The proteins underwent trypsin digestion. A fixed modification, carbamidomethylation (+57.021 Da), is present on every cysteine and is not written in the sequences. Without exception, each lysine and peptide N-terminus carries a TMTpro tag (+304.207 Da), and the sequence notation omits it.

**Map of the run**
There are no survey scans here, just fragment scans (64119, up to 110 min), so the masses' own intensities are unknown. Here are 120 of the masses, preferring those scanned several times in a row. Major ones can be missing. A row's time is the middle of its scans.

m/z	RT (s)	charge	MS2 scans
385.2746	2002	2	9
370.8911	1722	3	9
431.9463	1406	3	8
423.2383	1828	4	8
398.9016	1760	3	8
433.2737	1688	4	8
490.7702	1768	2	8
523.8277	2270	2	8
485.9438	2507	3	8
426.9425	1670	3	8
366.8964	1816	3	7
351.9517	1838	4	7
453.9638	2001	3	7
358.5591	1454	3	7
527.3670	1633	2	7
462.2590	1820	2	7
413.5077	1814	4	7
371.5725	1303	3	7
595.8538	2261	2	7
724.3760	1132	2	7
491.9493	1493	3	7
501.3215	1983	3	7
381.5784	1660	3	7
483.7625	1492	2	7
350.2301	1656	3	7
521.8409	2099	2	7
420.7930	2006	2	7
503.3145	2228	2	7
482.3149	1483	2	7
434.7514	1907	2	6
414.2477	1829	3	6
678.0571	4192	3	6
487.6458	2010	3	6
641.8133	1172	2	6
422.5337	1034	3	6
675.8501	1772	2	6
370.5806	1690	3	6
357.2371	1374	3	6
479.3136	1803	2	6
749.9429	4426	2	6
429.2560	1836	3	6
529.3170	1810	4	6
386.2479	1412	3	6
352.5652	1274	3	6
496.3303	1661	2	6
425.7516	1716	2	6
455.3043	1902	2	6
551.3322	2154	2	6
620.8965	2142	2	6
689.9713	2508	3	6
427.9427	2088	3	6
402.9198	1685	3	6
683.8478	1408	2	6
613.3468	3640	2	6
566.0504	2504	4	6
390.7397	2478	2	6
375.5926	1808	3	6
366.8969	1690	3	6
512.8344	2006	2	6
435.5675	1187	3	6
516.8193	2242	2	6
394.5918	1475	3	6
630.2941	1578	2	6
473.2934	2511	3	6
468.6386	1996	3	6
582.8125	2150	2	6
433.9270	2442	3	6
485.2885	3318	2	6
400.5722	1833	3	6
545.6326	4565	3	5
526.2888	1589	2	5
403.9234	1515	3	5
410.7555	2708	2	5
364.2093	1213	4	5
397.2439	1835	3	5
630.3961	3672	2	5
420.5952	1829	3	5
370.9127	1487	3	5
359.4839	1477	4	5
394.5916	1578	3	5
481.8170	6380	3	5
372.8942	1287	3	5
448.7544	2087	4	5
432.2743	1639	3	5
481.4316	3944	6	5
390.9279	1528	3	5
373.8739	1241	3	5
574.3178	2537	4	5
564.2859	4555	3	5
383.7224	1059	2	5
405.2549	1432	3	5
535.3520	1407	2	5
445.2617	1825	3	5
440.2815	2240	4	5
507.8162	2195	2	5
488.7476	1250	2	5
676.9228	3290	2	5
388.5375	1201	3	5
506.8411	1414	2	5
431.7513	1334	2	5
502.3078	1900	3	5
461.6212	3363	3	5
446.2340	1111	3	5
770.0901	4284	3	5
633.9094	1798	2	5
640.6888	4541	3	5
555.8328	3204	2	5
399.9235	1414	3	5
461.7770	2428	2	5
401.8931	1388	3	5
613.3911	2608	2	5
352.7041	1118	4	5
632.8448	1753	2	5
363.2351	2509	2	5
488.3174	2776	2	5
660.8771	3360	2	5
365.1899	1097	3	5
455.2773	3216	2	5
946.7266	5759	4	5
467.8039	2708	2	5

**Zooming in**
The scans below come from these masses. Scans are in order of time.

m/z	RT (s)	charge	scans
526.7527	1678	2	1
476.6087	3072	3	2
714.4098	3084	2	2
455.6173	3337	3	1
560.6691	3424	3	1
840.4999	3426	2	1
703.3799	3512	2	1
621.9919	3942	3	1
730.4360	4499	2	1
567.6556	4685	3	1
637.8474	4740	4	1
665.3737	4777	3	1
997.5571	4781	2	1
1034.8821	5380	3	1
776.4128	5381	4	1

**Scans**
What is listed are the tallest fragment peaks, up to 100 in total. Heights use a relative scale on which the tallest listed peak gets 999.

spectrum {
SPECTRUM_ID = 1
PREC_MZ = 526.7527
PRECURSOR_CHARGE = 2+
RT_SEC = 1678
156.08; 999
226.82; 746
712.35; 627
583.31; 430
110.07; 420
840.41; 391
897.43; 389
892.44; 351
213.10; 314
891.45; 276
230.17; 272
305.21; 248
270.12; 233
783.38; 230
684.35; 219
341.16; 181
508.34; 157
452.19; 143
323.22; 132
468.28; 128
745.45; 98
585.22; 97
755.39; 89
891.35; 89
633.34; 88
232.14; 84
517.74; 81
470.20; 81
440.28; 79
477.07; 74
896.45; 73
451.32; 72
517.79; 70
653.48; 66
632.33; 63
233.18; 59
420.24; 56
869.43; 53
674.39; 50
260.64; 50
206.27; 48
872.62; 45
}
Peak labels: y(1) +H 156.08, y(2) +G 213.10, y(3) +G 270.12, y(4) +A 341.16, y(5) +E 470.20, y(6) +D 585.22, b(1) +Y 468.28, b(2) +D 583.31, b(3) +E 712.35, b(4) +A 783.38, b(5) +G 840.41, b(6) +G 897.43, y(5)-H2O 452.19, a(1) 440.28, a(3) 684.35, a(4) 755.39, a(6) 869.43, prec-H2O^2+ 517.74, immonium H 110.07, cleaved tag 305.21
Likeliest peptide: YDEAGGH (99%)

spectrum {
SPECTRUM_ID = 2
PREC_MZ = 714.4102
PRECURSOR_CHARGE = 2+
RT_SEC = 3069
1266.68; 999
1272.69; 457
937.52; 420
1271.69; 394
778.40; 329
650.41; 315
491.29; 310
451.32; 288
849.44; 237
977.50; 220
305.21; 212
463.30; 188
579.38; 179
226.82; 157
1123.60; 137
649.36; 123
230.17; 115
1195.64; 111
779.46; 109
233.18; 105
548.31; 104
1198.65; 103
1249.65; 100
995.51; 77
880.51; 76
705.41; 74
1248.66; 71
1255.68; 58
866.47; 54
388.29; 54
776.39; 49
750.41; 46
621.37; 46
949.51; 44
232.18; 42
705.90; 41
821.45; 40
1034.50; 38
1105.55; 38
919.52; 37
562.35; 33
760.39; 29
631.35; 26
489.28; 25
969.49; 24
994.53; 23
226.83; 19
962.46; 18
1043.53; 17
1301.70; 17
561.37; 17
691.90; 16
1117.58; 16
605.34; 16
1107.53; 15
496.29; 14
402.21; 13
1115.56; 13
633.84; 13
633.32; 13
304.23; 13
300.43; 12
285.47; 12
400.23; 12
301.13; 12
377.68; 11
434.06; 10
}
Peak labels: y(1) +K 451.32, y(2) +Q 579.38, y(3) +A 650.41, y(4) +E 779.46, y(5) +T 880.51, y(6) +G 937.52, b(1) +W 491.29, b(2) +G 548.31, b(3) +T 649.36, b(4) +E 778.40, b(5) +A 849.44, b(6) +Q 977.50, y(2)-H2O 561.37, y(2)-NH3 562.35, y(6)-H2O 919.52, b(3)-H2O 631.35, b(4)-H2O 760.39, a(1) 463.30, a(3) 621.37, a(4) 750.41, a(5) 821.45, a(6) 949.51, prec-H2O^2+ 705.41, prec-NH3^2+ 705.90, cleaved tag 305.21
Likeliest peptide: WGTEAQK (99%)

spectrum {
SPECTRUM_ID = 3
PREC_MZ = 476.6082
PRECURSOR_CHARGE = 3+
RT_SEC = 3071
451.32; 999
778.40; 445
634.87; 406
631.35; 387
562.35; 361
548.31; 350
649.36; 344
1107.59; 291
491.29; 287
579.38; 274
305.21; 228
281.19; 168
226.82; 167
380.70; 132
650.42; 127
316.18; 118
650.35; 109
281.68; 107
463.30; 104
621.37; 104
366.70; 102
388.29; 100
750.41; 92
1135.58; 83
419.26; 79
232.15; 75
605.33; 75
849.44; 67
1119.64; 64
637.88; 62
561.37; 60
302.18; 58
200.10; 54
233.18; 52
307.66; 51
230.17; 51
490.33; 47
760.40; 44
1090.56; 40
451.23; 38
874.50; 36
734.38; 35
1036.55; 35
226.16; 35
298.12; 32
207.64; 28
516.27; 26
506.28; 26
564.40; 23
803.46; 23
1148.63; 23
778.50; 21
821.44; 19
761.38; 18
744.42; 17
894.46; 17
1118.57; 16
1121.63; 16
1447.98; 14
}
Same neutral mass as scan 2, in a different charge state and at about the same time. Recurring here: that scan's b(1), b(2), b(3), b(4), b(5), y(1) and y(2).
Peak labels: y(1) +K 451.32, y(1)^2+ 226.16, y(2) +Q 579.38, b(1) +W 491.29, b(2) +G 548.31, b(3) +T 649.36, b(4) +E 778.40, b(5) +A 849.44, y(2)-H2O 561.37, y(2)-NH3 562.35, y(2)-NH3^2+ 281.68, b(3)-H2O 631.35, b(4)-H2O 760.40, a(1) 463.30, a(3) 621.37, a(4) 750.41, a(5) 821.44, internal AQ 200.10, cleaved tag 305.21
Likeliest peptide: WGTEAQK (99%)

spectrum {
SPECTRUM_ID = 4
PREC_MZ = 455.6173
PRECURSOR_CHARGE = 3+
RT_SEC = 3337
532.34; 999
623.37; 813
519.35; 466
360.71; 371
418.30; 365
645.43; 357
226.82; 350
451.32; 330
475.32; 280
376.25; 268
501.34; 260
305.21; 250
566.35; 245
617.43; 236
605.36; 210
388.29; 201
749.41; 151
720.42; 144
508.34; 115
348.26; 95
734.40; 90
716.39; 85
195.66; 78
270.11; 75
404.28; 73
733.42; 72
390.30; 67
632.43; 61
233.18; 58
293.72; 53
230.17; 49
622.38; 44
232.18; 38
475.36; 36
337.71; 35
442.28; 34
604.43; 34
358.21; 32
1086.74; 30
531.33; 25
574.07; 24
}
Peak labels: y(1) +K 451.32, y(2) +D 566.35, y(3) +G 623.37, y(4) +P 720.42, y(4)^2+ 360.71, b(1) +A 376.25, b(2) +V 475.32, b(3) +G 532.34, b(4) +L 645.43, y(3)-H2O 605.36, a(1) 348.26, a(4) 617.43, internal PGD 270.11, cleaved tag 305.21
Likeliest peptide: AVGLPGDK (99%)

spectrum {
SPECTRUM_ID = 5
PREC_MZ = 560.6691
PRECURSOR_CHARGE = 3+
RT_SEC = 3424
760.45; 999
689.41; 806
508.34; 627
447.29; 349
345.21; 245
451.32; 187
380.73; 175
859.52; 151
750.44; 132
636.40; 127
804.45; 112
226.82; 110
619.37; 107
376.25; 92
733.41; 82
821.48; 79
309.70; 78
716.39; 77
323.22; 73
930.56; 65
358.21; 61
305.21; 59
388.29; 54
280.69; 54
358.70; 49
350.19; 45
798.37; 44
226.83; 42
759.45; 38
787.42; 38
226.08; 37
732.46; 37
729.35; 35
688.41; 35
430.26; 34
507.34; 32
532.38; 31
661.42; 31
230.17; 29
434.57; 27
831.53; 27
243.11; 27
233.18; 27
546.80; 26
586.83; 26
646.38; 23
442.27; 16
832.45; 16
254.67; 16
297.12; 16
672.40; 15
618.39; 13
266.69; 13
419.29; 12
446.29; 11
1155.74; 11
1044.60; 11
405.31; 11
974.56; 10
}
Peak labels: y(1) +K 451.32, y(2) +G 508.34, y(2)^2+ 254.67, y(3) +Q 636.40, y(4) +N 750.44, y(5) +A 821.48, b(1) +A 376.25, b(2) +A 447.29, b(4) +IE 689.41, b(5) +A 760.45, b(6) +V 859.52, b(7) +A 930.56, b(8) +N 1044.60, y(3)-H2O 618.39, y(3)-NH3 619.37, y(4)-NH3 733.41, y(5)-NH3 804.45, y(7)-NH3 974.56, a(2) 419.29, a(3) 532.38, a(4) 661.42, a(5) 732.46, a(6) 831.53, internal NQ 243.11, cleaved tag 305.21
Likeliest peptide: AAIEAVANQGK (99%)

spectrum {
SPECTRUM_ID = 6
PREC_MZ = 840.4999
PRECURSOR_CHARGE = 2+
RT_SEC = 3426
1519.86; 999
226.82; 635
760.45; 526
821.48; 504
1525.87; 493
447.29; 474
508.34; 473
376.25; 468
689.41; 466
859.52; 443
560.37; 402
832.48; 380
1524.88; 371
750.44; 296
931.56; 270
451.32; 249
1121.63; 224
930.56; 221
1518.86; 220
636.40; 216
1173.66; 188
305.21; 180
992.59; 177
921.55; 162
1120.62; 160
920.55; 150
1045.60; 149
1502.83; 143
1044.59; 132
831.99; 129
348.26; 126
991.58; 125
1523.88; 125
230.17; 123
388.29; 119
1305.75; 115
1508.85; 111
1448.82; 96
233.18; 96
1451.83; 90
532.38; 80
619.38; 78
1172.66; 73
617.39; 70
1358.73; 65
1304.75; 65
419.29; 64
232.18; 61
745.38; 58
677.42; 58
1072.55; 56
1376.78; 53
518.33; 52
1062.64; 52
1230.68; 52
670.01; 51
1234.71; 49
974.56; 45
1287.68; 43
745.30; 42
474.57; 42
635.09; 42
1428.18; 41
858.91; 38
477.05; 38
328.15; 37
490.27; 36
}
The same neutral mass as scan 5, in a different charge state and at about the same time. Shared peaks include scan 5's b(6), b(7), b(8), y(1), y(2), y(3), y(4) and y(5).
Peak labels: y(1) +K 451.32, y(2) +G 508.34, y(3) +Q 636.40, y(4) +N 750.44, y(5) +A 821.48, y(6) +V 920.55, y(7) +A 991.58, y(8) +E 1120.62, y(10) +AI 1304.75, b(1) +A 376.25, b(2) +A 447.29, b(3) +I 560.37, b(4) +E 689.41, b(5) +A 760.45, b(6) +V 859.52, b(7) +A 930.56, b(8) +N 1044.59, b(9) +Q 1172.66, y(3)-NH3 619.38, y(7)-NH3 974.56, a(1) 348.26, a(2) 419.29, a(3) 532.38, prec-NH3^2+ 831.99, cleaved tag 305.21, y(6) iso1 921.55, b(8) iso1 1045.60
Likeliest peptide: AAIEAVANQGK (99%)

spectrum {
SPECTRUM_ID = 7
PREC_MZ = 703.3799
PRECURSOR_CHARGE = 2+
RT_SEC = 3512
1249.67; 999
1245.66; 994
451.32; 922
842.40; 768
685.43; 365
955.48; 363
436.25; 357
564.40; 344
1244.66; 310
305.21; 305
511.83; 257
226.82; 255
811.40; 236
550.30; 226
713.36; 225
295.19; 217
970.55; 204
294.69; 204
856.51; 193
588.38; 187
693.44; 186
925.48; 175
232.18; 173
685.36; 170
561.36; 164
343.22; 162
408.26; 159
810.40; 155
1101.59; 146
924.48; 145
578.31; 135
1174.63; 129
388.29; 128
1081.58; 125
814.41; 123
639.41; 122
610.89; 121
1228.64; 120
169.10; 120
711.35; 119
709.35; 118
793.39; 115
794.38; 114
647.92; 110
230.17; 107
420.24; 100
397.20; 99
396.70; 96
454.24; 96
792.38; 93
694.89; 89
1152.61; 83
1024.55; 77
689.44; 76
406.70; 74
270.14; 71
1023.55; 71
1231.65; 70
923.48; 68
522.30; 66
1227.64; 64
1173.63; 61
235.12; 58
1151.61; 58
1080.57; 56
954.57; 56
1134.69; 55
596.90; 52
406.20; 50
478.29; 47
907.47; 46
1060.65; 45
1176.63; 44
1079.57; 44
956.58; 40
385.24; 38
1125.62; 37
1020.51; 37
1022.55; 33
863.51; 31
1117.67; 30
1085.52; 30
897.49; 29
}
Peak labels: nothing assigned
Likeliest peptide: no peptide assigned
A peptide near this m/z would explain some peaks: DGTMTLVGAPATPHK [z=3] - y(1) 451.32, b(3) 578.31, y(2) 588.38, y(3) 685.43, b(4) 709.35, b(5) 810.40, b(6) 923.48, y(6) 954.57, b(7) 1022.55, b(8) 1079.57

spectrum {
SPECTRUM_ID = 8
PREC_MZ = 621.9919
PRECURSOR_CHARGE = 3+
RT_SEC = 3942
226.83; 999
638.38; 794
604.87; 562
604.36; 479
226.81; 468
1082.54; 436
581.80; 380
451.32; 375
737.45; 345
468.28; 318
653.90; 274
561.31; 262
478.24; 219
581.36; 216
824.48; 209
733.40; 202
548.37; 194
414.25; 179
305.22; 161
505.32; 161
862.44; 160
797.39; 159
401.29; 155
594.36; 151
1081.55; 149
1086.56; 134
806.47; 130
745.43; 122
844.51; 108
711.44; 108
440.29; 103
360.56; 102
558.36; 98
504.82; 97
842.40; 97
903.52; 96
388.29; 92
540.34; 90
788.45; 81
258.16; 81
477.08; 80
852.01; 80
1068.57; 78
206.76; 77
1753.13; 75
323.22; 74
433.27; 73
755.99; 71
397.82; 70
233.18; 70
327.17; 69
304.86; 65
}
Peak labels: y(4) 478.24, y(7) +TAF 797.39, b(1) +Y 468.28, b(2) +I 581.36, b(3) +G 638.38, b(4) +V 737.45, b(5) +S 824.48, y(2)-CH4SO 258.16, y(4)-CH4SO 414.25, y(5)-CH4SO 561.31, y(7)-CH4SO 733.40, y(8)-CH4SO 862.44, b(5)-H2O 806.47, a(1) 440.29, cleaved tag 305.22
Likeliest peptide: YIGVSNETAFGVM(ox)R (99%)

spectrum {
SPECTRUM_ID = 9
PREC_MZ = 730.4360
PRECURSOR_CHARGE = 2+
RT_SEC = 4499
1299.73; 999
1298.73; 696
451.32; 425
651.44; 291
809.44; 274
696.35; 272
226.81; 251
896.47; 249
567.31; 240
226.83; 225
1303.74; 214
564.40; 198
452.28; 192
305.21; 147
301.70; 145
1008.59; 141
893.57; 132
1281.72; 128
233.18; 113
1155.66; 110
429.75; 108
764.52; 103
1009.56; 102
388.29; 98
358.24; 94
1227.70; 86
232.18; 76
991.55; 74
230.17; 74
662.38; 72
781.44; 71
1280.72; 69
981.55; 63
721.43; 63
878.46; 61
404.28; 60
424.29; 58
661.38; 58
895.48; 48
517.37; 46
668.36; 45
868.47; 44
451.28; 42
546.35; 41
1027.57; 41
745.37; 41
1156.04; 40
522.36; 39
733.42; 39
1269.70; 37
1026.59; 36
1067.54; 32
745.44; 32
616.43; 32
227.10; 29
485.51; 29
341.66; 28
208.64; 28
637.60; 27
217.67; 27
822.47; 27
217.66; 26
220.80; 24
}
Peak labels: y(1) +K 451.32, y(2) +L 564.40, y(3) +S 651.44, y(4) +L 764.52, y(5) +E 893.57, y(6) +D 1008.59, b(1) +F 452.28, b(2) +D 567.31, b(3) +E 696.35, b(4) +L 809.44, b(5) +S 896.47, b(6) +L 1009.56, b(5)-H2O 878.46, b(6)-H2O 991.55, a(1) 424.29, a(3) 668.36, a(4) 781.44, a(5) 868.47, a(6) 981.55, prec-H2O^2+ 721.43, cleaved tag 305.21
Likeliest peptide: FDELSLK (99%)

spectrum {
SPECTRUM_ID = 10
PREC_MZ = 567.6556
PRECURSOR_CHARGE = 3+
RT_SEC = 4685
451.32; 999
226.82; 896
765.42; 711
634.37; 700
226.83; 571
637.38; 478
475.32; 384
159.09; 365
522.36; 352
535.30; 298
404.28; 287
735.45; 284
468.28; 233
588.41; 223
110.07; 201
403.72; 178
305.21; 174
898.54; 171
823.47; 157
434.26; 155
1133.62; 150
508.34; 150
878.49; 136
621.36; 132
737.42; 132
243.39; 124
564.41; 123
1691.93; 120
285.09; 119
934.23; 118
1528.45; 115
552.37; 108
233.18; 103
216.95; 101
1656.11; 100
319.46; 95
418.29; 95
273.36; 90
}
Peak labels: y(1) +K 451.32, y(2) +A 522.36, y(3) +D 637.38, y(4) +W 823.47, b(1) +E 434.26, b(2) +T 535.30, b(3) +V 634.37, b(4) +M 765.42, b(5) +L 878.49, y(4)-NH3^2+ 403.72, a(4) 737.42, immonium W 159.09, cleaved tag 305.21
Likeliest peptide: ETVMLWDAK (99%)

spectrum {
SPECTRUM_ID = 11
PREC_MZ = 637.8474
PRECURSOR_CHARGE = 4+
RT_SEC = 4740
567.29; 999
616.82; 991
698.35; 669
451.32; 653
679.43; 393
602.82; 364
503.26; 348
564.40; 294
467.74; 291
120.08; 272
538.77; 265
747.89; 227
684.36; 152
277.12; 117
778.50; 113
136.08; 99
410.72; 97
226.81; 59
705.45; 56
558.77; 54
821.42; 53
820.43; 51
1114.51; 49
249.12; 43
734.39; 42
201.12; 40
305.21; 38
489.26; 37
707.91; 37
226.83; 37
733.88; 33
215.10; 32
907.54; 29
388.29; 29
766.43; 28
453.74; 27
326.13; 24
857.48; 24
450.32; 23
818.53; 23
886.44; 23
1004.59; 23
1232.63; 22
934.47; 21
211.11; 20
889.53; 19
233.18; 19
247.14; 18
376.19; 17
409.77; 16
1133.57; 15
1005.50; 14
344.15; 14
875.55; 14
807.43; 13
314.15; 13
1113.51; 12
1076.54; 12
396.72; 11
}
Peak labels: y(1) +K 451.32, y(2) +L 564.40, y(3) +D 679.43, y(4) +V 778.50, y(5) +E 907.54, b(4) 820.43, b(4)^2+ 410.72, b(5) +N 934.47, b(5)^2+ 467.74, b(6) +A 1005.50, b(6)^2+ 503.26, b(7) +A 1076.54, b(7)^2+ 538.77, b(8) +G 1133.57, b(8)^2+ 567.29, b(9) +V 1232.63, b(9)^2+ 616.82, b(10)^2+ +Y 698.35, b(11)^2+ +V 747.89, b(12)^2+ +F 821.42, y(5)-H2O 889.53, b(8)-NH3^2+ 558.77, internal VD 215.10, internal VF 247.14, internal FE-CO 249.12, internal FE 277.12, internal NAAG 314.15, internal EVD-H2O 326.13, internal EVD 344.15, internal VFE 376.19, immonium F 120.08, immonium Y 136.08, cleaved tag 305.21
Likeliest peptide: NTYHNAAGVYVFEVDLK (99%)

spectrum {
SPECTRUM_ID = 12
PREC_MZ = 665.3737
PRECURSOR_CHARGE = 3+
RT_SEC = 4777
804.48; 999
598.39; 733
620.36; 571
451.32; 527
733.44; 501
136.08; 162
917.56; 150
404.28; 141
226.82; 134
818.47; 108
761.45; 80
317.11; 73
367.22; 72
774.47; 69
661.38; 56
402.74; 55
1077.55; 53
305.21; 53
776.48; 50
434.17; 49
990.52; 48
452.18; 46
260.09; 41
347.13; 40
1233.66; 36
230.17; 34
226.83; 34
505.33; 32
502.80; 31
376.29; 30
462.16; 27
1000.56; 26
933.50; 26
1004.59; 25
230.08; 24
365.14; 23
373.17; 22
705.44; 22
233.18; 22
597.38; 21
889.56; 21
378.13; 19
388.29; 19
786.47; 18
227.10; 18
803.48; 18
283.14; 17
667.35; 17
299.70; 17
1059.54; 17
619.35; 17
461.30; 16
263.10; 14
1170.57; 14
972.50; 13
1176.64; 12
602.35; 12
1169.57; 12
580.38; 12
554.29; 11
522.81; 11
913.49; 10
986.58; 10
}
Peak labels: y(1) +K 451.32, y(2) +F 598.39, y(2)^2+ 299.70, y(3) +Y 761.45, y(4) +G 818.47, y(5) +D 933.50, y(6) +G 990.52, y(7) +S 1077.55, b(1) +V 404.28, b(2) +T 505.33, b(3) +D 620.36, b(4) +L 733.44, b(5) +A 804.48, b(6) +I 917.56, b(7) +S 1004.59, b(9) +GD 1176.64, b(10) +G 1233.66, y(2)-H2O 580.38, y(6)-H2O 972.50, y(7)-H2O 1059.54, b(3)-H2O 602.35, b(5)-H2O 786.47, b(7)-H2O 986.58, a(1) 376.29, a(4) 705.44, a(5) 776.48, a(6) 889.56, internal GDG 230.08, internal SGD 260.09, internal SGDG 317.11, internal ISGD 373.17, immonium Y 136.08, cleaved tag 305.21
Likeliest peptide: VTDLAISGDGYFK (99%)

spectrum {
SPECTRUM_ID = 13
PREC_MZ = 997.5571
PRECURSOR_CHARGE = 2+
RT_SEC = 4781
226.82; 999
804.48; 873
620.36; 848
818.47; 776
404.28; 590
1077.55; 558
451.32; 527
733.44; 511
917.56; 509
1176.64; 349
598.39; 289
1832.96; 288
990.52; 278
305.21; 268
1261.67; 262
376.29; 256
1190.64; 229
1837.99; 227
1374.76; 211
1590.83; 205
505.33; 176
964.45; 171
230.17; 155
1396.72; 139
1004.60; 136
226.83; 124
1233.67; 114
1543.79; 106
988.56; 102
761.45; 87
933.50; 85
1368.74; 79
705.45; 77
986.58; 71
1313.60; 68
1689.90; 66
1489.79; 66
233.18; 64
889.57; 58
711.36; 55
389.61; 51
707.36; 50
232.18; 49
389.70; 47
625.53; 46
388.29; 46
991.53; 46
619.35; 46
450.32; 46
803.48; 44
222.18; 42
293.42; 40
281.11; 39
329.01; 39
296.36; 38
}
The same neutral mass as scan 12, at another charge and at about the same time. Shared peaks include that scan's b(10), y(1), y(2), y(3), y(4), y(5), y(6) and y(7).
Peak labels: y(1) +K 451.32, y(2) +F 598.39, y(3) +Y 761.45, y(4) +G 818.47, y(5) +D 933.50, y(6) +G 990.52, y(7) +S 1077.55, y(8) +I 1190.64, y(9) +A 1261.67, y(10) +L 1374.76, y(11) +D 1489.79, y(12) +T 1590.83, b(1) +V 404.28, b(2) +T 505.33, b(3) +D 620.36, b(4) +L 733.44, b(5) +A 804.48, b(6) +I 917.56, b(7) +S 1004.60, b(9) +GD 1176.64, b(10) +G 1233.67, b(11) +Y 1396.72, b(12) +F 1543.79, b(7)-H2O 986.58, a(1) 376.29, a(4) 705.45, a(6) 889.57, a(11) 1368.74, prec-H2O^2+ 988.56, cleaved tag 305.21
Likeliest peptide: VTDLAISGDGYFK (99%)

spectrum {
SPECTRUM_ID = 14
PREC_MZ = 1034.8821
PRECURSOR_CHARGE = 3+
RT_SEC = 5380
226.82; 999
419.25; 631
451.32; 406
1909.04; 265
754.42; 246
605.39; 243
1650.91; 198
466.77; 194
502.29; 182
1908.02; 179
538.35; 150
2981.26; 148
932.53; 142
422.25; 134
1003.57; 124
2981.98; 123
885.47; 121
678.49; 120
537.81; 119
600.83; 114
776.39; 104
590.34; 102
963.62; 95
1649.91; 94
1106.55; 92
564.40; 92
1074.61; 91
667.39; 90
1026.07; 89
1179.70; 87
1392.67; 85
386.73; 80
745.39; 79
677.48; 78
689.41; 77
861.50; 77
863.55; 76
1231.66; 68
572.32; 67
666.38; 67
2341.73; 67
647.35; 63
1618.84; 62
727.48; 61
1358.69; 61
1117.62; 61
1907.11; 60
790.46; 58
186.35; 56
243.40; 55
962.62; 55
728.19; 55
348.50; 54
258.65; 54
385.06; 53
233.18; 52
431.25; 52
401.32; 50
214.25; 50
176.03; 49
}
Peak labels: y(1) +K 451.32, y(2) +S 538.35, y(3) +E 667.39, y(4) +S 754.42, y(5) +M 885.47, y(9) 1358.69, b(3) +DGI 590.34, b(4) +V 689.41, b(5) +T 790.46, b(6) +A 861.50, b(7) +A 932.53, b(8) +A 1003.57, b(9) +A 1074.61
Likeliest peptide: DGIVTAAAASGIVDGAACSLLMSESK (99%)
Probably mixed in: NPMELTDVADLLK [z=2] - y(2) 564.40, b(3) 647.35, y(3) 677.48, b(4) 776.39, y(5) 863.55, y(6) 962.62

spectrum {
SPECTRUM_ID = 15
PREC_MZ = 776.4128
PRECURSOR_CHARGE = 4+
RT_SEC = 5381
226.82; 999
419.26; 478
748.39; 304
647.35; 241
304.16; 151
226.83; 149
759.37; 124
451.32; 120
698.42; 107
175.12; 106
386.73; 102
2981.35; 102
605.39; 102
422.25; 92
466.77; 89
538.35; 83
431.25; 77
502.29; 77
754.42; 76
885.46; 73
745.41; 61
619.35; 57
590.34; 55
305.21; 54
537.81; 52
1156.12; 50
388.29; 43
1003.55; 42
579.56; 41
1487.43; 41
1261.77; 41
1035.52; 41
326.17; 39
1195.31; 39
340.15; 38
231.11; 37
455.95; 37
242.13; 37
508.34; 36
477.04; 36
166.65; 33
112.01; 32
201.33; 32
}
Same neutral mass as scan 14, at another charge and at about the same time. Recurring here: that scan's b(3), y(1), y(2), y(4) and y(5).
Peak labels: y(1) +K 451.32, y(2) +S 538.35, y(4) +SE 754.42, y(5) +M 885.46, b(3) +DGI 590.34, cleaved tag 305.21
Likeliest peptide: DGIVTAAAASGIVDGAACSLLMSESK (60%)

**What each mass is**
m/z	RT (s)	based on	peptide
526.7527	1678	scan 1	YDEAGGH
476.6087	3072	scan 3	WGTEAQK
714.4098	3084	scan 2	WGTEAQK
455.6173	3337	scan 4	AVGLPGDK
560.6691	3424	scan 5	AAIEAVANQGK
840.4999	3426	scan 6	AAIEAVANQGK
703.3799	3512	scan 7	no label
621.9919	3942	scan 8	YIGVSNETAFGVM(ox)R
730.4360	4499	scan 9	FDELSLK
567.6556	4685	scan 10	ETVMLWDAK
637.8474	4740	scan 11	NTYHNAAGVYVFEVDLK
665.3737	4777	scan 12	VTDLAISGDGYFK
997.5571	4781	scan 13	VTDLAISGDGYFK
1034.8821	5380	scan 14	DGIVTAAAASGIVDGAACSLLMSESK
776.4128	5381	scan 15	DGIVTAAAASGIVDGAACSLLMSESK (uncertain)